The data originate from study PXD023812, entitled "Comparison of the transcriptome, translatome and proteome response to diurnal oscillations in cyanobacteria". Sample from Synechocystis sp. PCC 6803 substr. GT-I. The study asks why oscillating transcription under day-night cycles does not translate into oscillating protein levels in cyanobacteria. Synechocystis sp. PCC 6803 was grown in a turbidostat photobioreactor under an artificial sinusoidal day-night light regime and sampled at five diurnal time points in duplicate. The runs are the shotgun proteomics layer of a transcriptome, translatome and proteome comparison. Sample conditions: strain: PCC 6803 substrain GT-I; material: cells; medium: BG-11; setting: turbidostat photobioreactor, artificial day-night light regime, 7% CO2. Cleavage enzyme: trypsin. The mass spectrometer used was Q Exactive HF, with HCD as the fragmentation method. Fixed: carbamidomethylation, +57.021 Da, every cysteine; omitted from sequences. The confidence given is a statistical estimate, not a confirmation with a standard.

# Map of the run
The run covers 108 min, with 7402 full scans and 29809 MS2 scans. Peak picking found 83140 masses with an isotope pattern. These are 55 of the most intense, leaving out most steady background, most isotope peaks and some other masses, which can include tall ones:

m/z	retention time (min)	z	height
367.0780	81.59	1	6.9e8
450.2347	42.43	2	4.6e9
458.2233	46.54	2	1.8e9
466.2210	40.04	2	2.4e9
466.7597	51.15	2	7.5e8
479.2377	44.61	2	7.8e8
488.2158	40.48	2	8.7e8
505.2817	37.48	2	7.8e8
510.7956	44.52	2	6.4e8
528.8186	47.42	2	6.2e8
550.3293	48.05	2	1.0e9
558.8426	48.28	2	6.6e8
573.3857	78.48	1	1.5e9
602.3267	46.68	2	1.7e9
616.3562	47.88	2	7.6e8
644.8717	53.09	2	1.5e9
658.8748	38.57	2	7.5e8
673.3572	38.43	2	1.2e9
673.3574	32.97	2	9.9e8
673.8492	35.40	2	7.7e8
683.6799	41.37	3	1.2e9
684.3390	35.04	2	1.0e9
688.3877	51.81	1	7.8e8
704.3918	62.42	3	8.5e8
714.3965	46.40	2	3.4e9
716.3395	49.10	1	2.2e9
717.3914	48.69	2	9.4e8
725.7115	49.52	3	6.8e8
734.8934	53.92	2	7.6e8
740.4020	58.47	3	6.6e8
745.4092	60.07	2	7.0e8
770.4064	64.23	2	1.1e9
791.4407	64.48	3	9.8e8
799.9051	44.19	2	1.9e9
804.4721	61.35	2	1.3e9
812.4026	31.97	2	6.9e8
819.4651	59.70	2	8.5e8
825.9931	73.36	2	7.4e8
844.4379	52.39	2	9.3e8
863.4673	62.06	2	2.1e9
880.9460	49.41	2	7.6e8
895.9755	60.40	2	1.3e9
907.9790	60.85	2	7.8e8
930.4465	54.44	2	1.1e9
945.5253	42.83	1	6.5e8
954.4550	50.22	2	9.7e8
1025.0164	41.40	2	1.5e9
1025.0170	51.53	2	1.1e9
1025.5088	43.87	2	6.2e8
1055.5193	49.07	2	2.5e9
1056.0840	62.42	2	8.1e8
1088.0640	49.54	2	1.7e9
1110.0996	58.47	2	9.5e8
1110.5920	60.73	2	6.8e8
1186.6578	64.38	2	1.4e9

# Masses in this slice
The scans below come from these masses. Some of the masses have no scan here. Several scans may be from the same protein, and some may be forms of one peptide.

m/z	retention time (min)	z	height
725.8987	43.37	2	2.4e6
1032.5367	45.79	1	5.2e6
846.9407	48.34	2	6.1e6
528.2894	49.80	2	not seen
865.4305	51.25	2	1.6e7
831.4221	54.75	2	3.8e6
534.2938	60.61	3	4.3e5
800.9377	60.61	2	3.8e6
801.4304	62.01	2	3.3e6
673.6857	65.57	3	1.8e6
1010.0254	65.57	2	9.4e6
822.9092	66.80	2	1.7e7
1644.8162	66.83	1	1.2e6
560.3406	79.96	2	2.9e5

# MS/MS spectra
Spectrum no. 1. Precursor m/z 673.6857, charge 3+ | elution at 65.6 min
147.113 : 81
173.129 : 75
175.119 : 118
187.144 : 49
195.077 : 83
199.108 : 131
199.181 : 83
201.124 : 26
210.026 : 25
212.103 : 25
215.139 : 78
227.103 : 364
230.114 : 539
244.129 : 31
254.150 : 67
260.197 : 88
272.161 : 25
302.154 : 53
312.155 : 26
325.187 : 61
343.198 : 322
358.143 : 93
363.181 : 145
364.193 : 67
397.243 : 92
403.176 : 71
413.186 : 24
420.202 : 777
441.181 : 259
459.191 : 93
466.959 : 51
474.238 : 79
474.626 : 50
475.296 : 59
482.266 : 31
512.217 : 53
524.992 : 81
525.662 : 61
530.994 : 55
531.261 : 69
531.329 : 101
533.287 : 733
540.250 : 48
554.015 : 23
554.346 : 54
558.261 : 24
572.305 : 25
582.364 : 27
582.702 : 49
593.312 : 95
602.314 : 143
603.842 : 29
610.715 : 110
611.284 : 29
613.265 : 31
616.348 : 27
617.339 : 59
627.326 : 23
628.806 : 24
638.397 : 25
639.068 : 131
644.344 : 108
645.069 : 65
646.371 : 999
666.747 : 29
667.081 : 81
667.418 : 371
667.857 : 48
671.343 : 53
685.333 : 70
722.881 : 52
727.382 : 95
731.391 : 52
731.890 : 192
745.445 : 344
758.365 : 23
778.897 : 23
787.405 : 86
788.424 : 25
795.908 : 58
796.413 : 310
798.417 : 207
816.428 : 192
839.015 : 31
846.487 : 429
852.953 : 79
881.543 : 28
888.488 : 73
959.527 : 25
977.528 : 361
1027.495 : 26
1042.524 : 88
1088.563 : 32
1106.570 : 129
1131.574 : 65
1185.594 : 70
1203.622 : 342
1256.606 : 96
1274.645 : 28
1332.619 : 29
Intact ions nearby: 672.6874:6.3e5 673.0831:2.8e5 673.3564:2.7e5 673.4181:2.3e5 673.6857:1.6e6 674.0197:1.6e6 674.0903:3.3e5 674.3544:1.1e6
Interpreted peaks: y1 +R 175.119, y3 +GM 363.181, y4 +G 420.202, y5 +I 533.287, y6 +L 646.371, y7 +V 745.445, y8 +T 846.487, y9 +M 977.528, y10 +E 1106.570, y11 +P 1203.622, y11^2 602.314, b2 +TQ 230.114, b3 +L 343.198, b4 +M 474.238, b5 +G 531.261, b6 +L 644.344, b8 +TA 816.428, b10 +PE 1042.524, y4-NH3 403.176, y10-H2O 1088.563, y11-H2O^2 593.312, b2-H2O 212.103, b3-H2O 325.187, b7-H2O 727.382, b8-H2O 798.417, b12-H2O 1256.606, a6 616.348, internal TV-CO 173.129, internal LT-CO 187.144, internal PE-CO 199.108, internal TV 201.124, internal LT 215.139, internal PE 227.103, internal GLT-H2O 254.150, internal GLT 272.161, internal LMG 302.154, internal PEM 358.143, internal PEMT 459.191, internal PEMTV 558.261, internal PEMTVL 671.343
Likeliest peptide: TQLMGLTAPEMTVLIGGMR (prob. 0.99)

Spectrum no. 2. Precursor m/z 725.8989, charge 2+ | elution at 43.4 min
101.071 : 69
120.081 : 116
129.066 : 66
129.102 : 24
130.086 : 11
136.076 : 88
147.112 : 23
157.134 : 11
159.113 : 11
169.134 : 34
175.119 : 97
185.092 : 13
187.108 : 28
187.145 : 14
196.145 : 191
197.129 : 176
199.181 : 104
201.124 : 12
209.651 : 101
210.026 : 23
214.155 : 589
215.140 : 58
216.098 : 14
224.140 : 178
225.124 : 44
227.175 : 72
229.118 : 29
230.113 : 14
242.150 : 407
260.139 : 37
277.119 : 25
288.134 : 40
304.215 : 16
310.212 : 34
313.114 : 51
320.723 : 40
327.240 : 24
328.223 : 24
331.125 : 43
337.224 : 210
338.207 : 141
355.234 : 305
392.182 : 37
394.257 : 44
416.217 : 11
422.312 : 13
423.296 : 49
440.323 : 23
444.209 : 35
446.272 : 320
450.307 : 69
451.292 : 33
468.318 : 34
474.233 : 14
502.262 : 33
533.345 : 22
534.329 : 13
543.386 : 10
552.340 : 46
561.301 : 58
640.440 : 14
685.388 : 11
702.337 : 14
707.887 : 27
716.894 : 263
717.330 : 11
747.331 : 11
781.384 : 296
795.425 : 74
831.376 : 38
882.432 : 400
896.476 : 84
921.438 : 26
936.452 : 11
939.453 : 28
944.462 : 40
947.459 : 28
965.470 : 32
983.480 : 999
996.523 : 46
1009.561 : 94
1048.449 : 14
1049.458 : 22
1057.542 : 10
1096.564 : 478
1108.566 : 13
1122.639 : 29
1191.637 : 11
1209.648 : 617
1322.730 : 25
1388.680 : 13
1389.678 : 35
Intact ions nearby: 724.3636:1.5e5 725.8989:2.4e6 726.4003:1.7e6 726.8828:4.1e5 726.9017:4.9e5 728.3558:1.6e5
Interpreted peaks: y1 +R 175.119, y4 +GTI 446.272, y5 +D 561.301, y7 +GY 781.384, y8 +T 882.432, y9 +T 983.480, y10 +I 1096.564, y11 +L 1209.648, y12 +I 1322.730, b2 +QI 242.150, b3 +L 355.234, b4 +I 468.318, y9-H2O 965.470, y11-H2O 1191.637, b2-H2O 224.140, b2-NH3 225.124, b3-H2O 337.224, b3-NH3 338.207, b4-H2O 450.307, b4-NH3 451.292, b5-NH3 552.340, a1 101.071, a2 214.155, a3 327.240, a4 440.323, prec-H2O^2 716.894, internal IT-CO 187.145, internal IT-H2O 197.129, internal IL-CO 199.181, internal IT 215.140, internal IL 227.175, internal LIT-H2O 310.212, internal LIT 328.223, imm Y 136.076
Likeliest peptide: QILITTGYDGTIR (prob. 0.99)

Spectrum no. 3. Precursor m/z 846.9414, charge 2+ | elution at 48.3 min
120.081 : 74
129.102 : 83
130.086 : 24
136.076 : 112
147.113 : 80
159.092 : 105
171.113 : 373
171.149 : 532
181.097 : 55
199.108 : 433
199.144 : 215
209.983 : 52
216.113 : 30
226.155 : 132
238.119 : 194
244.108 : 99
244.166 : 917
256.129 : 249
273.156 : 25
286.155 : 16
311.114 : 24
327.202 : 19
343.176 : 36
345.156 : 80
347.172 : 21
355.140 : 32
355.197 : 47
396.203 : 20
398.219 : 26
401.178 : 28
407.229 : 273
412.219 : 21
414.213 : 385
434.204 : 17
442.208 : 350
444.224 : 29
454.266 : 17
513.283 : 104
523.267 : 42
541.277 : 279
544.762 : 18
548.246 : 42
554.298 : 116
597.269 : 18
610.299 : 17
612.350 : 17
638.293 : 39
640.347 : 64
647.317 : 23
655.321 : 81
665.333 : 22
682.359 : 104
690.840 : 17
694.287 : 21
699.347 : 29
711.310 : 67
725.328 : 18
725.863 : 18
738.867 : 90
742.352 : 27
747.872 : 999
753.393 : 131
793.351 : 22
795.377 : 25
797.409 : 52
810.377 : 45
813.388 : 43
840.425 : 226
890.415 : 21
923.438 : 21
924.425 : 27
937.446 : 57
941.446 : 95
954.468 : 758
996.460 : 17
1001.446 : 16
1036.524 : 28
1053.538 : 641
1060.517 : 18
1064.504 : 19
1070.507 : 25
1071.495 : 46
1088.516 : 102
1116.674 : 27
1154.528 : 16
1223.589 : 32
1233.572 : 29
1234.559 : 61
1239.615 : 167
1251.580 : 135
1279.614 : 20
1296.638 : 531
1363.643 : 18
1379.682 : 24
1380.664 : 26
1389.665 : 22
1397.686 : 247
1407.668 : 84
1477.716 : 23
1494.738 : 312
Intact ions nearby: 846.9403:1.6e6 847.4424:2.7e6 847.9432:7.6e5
Interpreted peaks: y1 +K 147.113, y2 +P 244.166, y3 +Y 407.229, y4 +F 554.298, y5 +Q 682.359, y6 +A 753.393, y7 +S 840.425, y8 +N 954.468, y9 +V 1053.538, y10 +W 1239.615, y11 +G 1296.638, y12 +T 1397.686, y12^2 699.347, y13 +P 1494.738, y13^2 747.872, y14^2 +V 797.409, b2 +VV 199.144, b5 +PTG 454.266, b6 +W 640.347, y1-H2O 129.102, y1-NH3 130.086, y2-H2O 226.155, y5-NH3 665.333, y8-NH3 937.446, y11-NH3 1279.614, y12-H2O 1379.682, y12-NH3 1380.664, y13-NH3 1477.716, y13-H2O^2 738.867, a2 171.149, a6 612.350, internal PT-CO 171.113, internal PT-H2O 181.097, internal PT 199.108, internal GW-CO 216.113, internal PTG-H2O 238.119, internal GW 244.108, internal PTG 256.129, internal WV 286.155, internal GWV 343.176, internal TGW 345.156, internal AQF 347.172, internal VPTG 355.197, internal NSAQ 401.178, internal SAQF 434.204, internal PTGW 442.208, internal TGWV 444.224, internal PTGWV 541.277, internal PTGWVN 655.321, imm F 120.081, imm Y 136.076, imm W 159.092
Likeliest peptide: VVPTGWVNSAQFYPK (prob. 0.99)

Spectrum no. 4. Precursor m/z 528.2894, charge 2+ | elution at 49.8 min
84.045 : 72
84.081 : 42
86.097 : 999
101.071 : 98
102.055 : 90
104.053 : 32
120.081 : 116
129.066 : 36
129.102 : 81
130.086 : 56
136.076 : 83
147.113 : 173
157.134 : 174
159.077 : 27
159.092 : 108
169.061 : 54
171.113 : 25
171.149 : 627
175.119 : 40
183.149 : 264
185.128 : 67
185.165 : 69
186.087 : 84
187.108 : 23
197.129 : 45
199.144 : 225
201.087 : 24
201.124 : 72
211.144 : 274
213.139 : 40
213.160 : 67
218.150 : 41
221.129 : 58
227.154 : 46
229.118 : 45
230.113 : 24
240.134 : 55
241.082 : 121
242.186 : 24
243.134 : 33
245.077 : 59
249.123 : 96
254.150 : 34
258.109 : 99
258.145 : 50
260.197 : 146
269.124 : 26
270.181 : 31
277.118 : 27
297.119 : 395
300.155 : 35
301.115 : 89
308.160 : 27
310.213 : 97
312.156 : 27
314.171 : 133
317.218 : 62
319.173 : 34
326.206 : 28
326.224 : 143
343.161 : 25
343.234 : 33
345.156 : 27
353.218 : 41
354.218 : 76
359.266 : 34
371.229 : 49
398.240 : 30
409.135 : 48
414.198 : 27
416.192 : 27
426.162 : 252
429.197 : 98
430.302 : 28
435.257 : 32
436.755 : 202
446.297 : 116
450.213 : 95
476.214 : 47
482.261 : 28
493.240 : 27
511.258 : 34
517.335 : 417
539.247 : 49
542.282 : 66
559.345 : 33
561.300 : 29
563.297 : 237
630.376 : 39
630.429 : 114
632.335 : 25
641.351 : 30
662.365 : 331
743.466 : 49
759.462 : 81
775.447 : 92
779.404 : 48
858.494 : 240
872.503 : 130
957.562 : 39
Interpreted peaks: y1 +K 147.113, y2 +L 260.197, y3 +V 359.266, y4 +S 446.297, y5 +A 517.335, y7 +EI 759.462, b2 +[Gln->pyro-Glu]-QG 169.061, b3 +Q 297.119, b4 +E 426.162, b5 +I 539.247, y1-H2O 129.102, y1-NH3 130.086, y2-H2O 242.186, y7-H2O^2 371.229, y8-H2O^2 435.257, b4-NH3 409.135, a1 84.045, a3 269.124, internal ASV-H2O 240.134, internal ASV 258.145, internal EIA 314.171, imm K-NH3 84.081, imm L/I 86.097, imm Q 101.071, imm E 102.055
Likeliest peptide: [Gln->pyro-Glu]-QGQEIASVLK (prob. 0.99)
Likely also present: AIPLVLMSGR (2+, m/z 528.82): y1 175.119, b2 185.128, y3 319.173, y4 450.213, y5 563.297, y6 662.365, y7 775.447, y8 872.503

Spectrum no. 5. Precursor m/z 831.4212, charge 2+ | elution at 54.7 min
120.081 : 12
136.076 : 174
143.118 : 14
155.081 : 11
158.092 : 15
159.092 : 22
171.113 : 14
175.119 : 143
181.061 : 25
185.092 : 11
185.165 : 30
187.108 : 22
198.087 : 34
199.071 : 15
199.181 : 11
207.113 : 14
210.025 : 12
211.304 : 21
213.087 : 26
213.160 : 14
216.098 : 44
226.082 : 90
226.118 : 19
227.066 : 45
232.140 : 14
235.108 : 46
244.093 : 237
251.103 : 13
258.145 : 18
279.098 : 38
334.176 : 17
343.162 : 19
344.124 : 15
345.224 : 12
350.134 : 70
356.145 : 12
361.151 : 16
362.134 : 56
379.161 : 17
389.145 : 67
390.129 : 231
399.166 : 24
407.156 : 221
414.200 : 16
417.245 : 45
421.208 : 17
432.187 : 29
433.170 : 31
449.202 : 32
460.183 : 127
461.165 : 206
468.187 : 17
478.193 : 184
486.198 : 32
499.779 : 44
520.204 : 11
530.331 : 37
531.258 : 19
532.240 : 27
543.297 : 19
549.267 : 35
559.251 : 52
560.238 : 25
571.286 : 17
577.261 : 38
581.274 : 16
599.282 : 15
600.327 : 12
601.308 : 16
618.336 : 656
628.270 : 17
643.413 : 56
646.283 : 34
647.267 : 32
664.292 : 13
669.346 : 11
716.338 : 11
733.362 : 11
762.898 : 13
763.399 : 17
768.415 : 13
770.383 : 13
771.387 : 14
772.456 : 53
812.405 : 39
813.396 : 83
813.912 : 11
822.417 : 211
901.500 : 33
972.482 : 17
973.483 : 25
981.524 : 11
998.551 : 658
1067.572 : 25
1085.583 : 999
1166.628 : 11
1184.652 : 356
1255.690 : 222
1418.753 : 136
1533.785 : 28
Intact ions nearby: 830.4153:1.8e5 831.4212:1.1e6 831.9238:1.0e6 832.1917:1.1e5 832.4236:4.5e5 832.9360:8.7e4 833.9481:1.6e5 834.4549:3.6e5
Interpreted peaks: y1 +R 175.119, y3 +LE 417.245, y4 +L 530.331, y5 +L 643.413, y6 +E 772.456, y7 +E 901.500, y8 +P 998.551, y8^2 499.779, y9 +S 1085.583, y9^2 543.297, y10 +V 1184.652, y11 +A 1255.690, y12 +Y 1418.753, y13 +D 1533.785, b2 +QD 244.093, b3 +Y 407.156, b4 +A 478.193, b5 +V 577.261, b6 +S 664.292, y1-NH3 158.092, y8-NH3 981.524, y9-H2O 1067.572, b2-H2O 226.082, b2-NH3 227.066, b3-H2O 389.145, b3-NH3 390.129, b4-H2O 460.183, b4-NH3 461.165, b5-H2O 559.251, b5-NH3 560.238, b6-H2O 646.283, b6-NH3 647.267, a2 216.098, a3 379.161, a5 549.267, prec-H2O^2 822.417, internal AV-CO 143.118, internal AV 171.113, internal SP 185.092, internal VS 187.108, internal YA-CO 207.113, internal YA 235.108, internal DY-CO 251.103, internal AVS 258.145, internal DY 279.098, internal YAV 334.176, internal DYA 350.134, internal PEE 356.145, internal YAVS 421.208, internal DYAV 449.202, imm Y 136.076
Likeliest peptide: QDYAVSPEELLLER (prob. 0.99)

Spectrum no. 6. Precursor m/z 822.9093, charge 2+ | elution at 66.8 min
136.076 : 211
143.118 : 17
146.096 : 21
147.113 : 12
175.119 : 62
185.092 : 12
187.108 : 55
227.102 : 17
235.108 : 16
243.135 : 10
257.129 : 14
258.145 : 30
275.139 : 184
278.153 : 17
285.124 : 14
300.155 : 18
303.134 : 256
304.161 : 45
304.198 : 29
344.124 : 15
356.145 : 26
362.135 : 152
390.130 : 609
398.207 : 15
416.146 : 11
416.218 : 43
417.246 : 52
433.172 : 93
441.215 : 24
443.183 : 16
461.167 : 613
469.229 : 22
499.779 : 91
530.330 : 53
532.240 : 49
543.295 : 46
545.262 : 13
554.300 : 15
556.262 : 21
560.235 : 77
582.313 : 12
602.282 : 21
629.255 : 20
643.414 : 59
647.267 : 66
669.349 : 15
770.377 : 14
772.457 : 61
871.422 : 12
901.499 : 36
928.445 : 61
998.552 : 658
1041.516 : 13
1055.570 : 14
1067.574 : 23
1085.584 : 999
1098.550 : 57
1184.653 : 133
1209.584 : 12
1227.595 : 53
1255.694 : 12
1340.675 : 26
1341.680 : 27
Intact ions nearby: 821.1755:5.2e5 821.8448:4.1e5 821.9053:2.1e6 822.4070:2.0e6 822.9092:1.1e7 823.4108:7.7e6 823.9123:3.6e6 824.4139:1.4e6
Relative to scan 5, the neutral mass is about 17.02 Da lighter. The peaks in common include scan 5's y6, y7, y8, y8^2, y9, y9^2, y10 and y11. Moved by the same mass: scan 5's b3 to 390.130, b4 to 461.167, b5 to 560.235, b6 to 647.267.
Interpreted peaks: y1 +R 175.119, y2 +E 304.161, y3 +L 417.246, y4 +L 530.330, y5 +L 643.414, y6 +E 772.457, y7 +E 901.499, y8 +P 998.552, y8^2 499.779, y9 +S 1085.584, y9^2 543.295, y10 +V 1184.653, y11 +A 1255.694, b3 +[Gln->pyro-Glu]-QDY 390.130, b4 +A 461.167, b5 +V 560.235, b6 +S 647.267, y9-H2O 1067.574, b6-H2O 629.255, a3 362.135, a4 433.172, a5 532.240, internal SP 185.092, internal VS 187.108, internal PE 227.102, internal YA 235.108, internal EL 243.135, internal AVS 258.145, internal PEE 356.145, internal PEEL 469.229, internal PEELL 582.313, imm Y 136.076
Likeliest peptide: [Gln->pyro-Glu]-QDYAVSPEELLLER (prob. 0.99)

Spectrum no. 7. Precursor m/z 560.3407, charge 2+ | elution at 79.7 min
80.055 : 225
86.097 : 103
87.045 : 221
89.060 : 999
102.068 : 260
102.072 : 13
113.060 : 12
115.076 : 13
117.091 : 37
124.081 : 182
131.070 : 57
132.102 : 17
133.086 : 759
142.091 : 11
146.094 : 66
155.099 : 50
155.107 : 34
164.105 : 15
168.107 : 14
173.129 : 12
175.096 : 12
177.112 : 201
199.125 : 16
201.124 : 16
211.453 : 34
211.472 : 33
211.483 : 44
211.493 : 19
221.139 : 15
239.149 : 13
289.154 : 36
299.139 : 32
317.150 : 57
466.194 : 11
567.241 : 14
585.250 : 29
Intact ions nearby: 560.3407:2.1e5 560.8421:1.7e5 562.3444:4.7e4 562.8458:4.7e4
Interpreted peaks: nothing assigned
Likeliest peptide: unassigned

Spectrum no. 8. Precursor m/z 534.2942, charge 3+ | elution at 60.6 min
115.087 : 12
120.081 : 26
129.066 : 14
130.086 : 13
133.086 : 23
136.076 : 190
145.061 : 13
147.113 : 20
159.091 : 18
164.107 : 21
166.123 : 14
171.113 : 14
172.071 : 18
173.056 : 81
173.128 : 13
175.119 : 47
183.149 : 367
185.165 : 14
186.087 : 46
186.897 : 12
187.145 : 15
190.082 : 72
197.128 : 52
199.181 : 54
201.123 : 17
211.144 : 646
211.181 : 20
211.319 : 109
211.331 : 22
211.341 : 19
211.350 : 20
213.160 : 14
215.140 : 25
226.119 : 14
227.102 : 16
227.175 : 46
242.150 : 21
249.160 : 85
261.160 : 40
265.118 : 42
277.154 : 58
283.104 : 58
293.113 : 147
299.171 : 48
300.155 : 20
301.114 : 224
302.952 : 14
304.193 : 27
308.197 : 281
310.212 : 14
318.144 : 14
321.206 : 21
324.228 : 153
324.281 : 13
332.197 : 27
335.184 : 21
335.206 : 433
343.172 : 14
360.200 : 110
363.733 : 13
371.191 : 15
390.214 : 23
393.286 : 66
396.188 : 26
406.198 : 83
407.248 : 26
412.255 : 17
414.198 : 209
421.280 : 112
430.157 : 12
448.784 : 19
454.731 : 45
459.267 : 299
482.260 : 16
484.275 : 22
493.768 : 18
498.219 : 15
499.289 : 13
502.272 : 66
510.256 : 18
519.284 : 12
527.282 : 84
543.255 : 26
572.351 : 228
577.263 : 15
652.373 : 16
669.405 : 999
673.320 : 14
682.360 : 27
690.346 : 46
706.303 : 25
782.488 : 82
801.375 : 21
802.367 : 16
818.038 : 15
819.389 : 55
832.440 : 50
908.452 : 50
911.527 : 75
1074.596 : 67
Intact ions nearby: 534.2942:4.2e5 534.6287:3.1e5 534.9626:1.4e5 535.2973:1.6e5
Interpreted peaks: y1 +R 175.119, y3 +NA 360.200, y4 +V 459.267, y5 +L 572.351, y6 +P 669.405, y6^2 335.206, y7 +L 782.488, y8 +E 911.527, y9 +Y 1074.596, b2 +DG 173.056, b3 +Q 301.114, b4 +L 414.198, b5 +I 527.282, b6 +Y 690.346, b7 +E 819.389, y3-NH3 343.172, y6-NH3 652.373, b3-H2O 283.104, b4-H2O 396.188, b5-NH3 510.256, b6-NH3 673.320, b7-H2O 801.375, b7-NH3 802.367, a2 145.061, a5 499.289, internal LP-CO 183.149, internal LV-CO 185.165, internal GQ 186.087, internal LI-CO 199.181, internal LP 211.144, internal LV 213.160, internal LI 227.175, internal QL 242.150, internal IY-CO 249.160, internal YE-CO 265.118, internal IY 277.154, internal YE 293.113, internal GQL 299.171, internal PLV 310.212, internal LPL 324.228, internal IYE 406.198, internal GQLI 412.255, internal LIYE 519.284, imm Y 136.076
Likeliest peptide: DGQLIYELPLVNAR (prob. 0.99)

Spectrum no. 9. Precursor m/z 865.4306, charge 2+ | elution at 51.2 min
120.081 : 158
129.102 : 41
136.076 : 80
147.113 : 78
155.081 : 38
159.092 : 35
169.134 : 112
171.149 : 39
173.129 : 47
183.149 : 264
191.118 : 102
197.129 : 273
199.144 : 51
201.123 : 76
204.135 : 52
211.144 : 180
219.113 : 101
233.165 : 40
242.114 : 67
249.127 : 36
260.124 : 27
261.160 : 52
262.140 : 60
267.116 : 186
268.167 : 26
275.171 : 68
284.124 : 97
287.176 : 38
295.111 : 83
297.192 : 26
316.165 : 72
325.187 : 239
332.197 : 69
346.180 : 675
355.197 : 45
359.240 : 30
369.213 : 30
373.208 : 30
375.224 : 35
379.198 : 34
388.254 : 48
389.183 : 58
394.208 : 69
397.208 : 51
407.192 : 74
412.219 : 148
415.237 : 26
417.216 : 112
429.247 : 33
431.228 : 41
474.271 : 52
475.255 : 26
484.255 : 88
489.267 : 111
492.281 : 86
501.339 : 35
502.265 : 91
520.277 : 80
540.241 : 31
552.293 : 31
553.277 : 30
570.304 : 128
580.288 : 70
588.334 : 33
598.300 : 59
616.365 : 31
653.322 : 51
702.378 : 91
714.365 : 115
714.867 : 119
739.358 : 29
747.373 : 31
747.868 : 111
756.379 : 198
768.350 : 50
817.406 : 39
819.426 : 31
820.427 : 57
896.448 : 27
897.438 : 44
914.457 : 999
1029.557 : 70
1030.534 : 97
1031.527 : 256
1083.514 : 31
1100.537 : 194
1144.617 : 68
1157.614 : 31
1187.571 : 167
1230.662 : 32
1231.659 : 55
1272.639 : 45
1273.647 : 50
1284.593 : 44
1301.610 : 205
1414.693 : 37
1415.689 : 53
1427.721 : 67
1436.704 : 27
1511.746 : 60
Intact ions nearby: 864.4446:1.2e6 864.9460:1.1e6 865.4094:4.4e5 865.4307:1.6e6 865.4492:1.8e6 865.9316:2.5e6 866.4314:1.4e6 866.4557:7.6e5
Interpreted peaks: y1 +K 147.113, y2 +D 262.140, y3 +L 375.224, y4 +N 489.267, y5 +V 588.334, y6 +N 702.378, y7 +D 817.406, y8 +P 914.457, y9 +W 1100.537, y10 +S 1187.571, y11 +N 1301.610, y12 +L 1414.693, y13 +P 1511.746, y13^2 756.379, b2 +FA 219.113, b3 +P 316.165, b4 +L 429.247, y1-H2O 129.102, y8-NH3 897.438, y9-NH3 1083.514, y11-NH3 1284.593, y13-H2O^2 747.373, y13-NH3^2 747.868, a2 191.118, internal PLN 325.187, internal PLNS 412.219, internal PDNVN 540.241, internal PLNSW 598.300, internal PDNVNL 653.322, imm F 120.081, imm W 159.092, y12 M+1 1415.689
Likeliest peptide: FAPLNSWPDNVNLDK (prob. 0.99)
Likely also present: MYYDQDANLDLLAGK (2+, m/z 865.41): y2 204.135, y3 275.171, b2 295.111, y4 388.254, y5 501.339, y6 616.365, y10 1029.557, y11 1157.614, y12 1272.639

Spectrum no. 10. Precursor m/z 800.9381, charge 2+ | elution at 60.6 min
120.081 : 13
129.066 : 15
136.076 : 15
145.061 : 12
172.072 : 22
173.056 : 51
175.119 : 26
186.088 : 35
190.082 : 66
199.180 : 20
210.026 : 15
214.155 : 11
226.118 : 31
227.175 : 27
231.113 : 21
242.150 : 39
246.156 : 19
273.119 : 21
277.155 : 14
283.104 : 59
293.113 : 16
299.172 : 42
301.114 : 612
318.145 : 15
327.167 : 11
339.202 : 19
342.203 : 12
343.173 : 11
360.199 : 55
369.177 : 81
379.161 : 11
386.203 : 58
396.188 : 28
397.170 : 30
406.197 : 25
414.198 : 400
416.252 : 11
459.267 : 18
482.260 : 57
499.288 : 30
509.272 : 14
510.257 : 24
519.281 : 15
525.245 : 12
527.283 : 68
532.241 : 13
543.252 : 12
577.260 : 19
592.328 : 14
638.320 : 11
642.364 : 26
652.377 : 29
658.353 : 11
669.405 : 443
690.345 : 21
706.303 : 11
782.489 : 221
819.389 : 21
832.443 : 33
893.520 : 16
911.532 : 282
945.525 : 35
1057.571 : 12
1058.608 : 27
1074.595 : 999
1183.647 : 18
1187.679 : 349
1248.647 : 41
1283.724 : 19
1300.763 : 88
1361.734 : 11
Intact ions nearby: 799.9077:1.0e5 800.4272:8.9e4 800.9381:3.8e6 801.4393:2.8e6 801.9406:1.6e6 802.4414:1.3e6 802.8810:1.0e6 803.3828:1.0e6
Same neutral mass as scan 8, at another charge and at about the same time. Shared peaks include scan 8's b7, y1, y3, y4, y6, y7, y8 and y9.
Interpreted peaks: y1 +R 175.119, y2 +A 246.156, y3 +N 360.199, y4 +V 459.267, y6 +PL 669.405, y7 +L 782.489, y8 +E 911.532, y9 +Y 1074.595, y10 +I 1187.679, y11 +L 1300.763, b2 +DG 173.056, b3 +Q 301.114, b4 +L 414.198, b5 +I 527.283, b6 +Y 690.345, b7 +E 819.389, y3-NH3 343.173, y6-NH3 652.377, y8-H2O 893.520, y9-NH3 1057.571, b3-H2O 283.104, b4-H2O 396.188, b4-NH3 397.170, b5-H2O 509.272, b5-NH3 510.257, a2 145.061, a3 273.119, a4 386.203, a5 499.288, internal GQ 186.088, internal LI-CO 199.180, internal QL-CO 214.155, internal LI 227.175, internal QL 242.150, internal IY 277.155, internal YE 293.113, internal GQL 299.172, internal IYE 406.197, internal LIYE 519.281, imm Y 136.076
Likeliest peptide: DGQLIYELPLVNAR (prob. 0.99)

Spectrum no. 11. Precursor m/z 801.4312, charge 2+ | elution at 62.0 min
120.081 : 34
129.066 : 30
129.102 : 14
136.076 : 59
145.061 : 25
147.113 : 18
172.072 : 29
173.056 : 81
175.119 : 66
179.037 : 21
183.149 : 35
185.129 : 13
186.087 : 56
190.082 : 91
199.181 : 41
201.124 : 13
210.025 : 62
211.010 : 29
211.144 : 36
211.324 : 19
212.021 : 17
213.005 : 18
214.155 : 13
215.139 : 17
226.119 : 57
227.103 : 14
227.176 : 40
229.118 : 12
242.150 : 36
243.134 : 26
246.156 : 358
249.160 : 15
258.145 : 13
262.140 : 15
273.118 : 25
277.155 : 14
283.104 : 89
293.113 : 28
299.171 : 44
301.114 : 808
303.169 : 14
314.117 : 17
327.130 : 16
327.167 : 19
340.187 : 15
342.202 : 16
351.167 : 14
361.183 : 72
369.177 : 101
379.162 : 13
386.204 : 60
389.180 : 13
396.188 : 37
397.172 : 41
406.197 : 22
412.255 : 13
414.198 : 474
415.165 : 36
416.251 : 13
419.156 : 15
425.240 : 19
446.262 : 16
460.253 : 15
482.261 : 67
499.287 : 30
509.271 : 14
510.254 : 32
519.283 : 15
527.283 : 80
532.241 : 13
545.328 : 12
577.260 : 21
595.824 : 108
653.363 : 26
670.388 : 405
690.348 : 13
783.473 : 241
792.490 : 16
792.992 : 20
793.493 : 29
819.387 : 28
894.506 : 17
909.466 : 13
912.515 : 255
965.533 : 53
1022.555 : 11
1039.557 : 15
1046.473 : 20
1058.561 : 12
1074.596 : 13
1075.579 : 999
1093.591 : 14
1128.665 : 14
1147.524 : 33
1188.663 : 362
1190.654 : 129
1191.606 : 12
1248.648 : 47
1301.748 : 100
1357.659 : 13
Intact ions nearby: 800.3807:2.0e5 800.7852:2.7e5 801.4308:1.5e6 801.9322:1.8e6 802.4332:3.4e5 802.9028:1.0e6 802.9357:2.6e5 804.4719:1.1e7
Compared with scan 10, the neutral mass is about 0.99 Da heavier. The peaks in common include scan 10's b2, b3, b4, b5, b6, b7, y1 and y2. Moved by the same mass: that scan's y3 to 361.183, y4 to 460.253, y6 to 670.388, y7 to 783.473, y8 to 912.515.
Interpreted peaks: y1 +R 175.119, y2 +A 246.156, y3 +N[Deamidated] 361.183, y4 +V 460.253, y6 +PL 670.388, y7 +L 783.473, y8 +E 912.515, y9 +Y 1075.579, y10 +I 1188.663, y11 +L 1301.748, b2 +DG 173.056, b3 +Q 301.114, b4 +L 414.198, b5 +I 527.283, b6 +Y 690.348, b7 +E 819.387, y6-NH3 653.363, y8-H2O 894.506, y9-NH3 1058.561, b3-H2O 283.104, b4-H2O 396.188, b4-NH3 397.172, b5-H2O 509.271, b5-NH3 510.254, a2 145.061, a3 273.118, a4 386.204, a5 499.287, internal LP-CO 183.149, internal GQ 186.087, internal LI-CO 199.181, internal LP 211.144, internal QL-CO 214.155, internal EL-CO 215.139, internal LI 227.176, internal QL 242.150, internal EL 243.134, internal IY-CO 249.160, internal IY 277.155, internal YE 293.113, internal GQL 299.171, internal ELP 340.187, internal IYE 406.197, internal GQLI 412.255, internal PLVN[Deamidated] 425.240, internal LIYE 519.283, imm Y 136.076
Likeliest peptide: DGQLIYELPLVN[Deamidated]AR (prob. 0.99)

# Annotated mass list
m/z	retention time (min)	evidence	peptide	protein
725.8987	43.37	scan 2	QILITTGYDGTIR	slr1409
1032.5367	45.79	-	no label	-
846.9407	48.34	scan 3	VVPTGWVNSAQFYPK	slr1409
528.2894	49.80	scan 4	[Gln->pyro-Glu]-QGQEIASVLK	slr1409
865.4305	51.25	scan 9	FAPLNSWPDNVNLDK	katG
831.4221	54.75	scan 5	QDYAVSPEELLLER	katG
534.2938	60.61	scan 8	DGQLIYELPLVNAR	slr1409
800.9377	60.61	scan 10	DGQLIYELPLVNAR	slr1409
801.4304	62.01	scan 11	DGQLIYELPLVN[Deamidated]AR	slr1409
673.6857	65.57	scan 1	TQLMGLTAPEMTVLIGGMR	katG
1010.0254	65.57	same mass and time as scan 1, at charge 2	TQLMGLTAPEMTVLIGGMR	katG
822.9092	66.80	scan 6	[Gln->pyro-Glu]-QDYAVSPEELLLER	katG
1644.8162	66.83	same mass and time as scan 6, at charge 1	[Gln->pyro-Glu]-QDYAVSPEELLLER	katG
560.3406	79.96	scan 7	no label	-

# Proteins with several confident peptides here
- Scans 1, 5, 6 and 9: 3 peptides of Catalase-peroxidase (katG, P73911). These scans cover residues 144-158 and 613-645 of its 754 residues.
- Scans 2, 3, 4, 8, 10 and 11: 4 peptides of WD repeat-containing protein slr1409 (slr1409, P73594). These scans cover residues 103-115, 161-170, 251-265 and 284-297 of its 326 residues.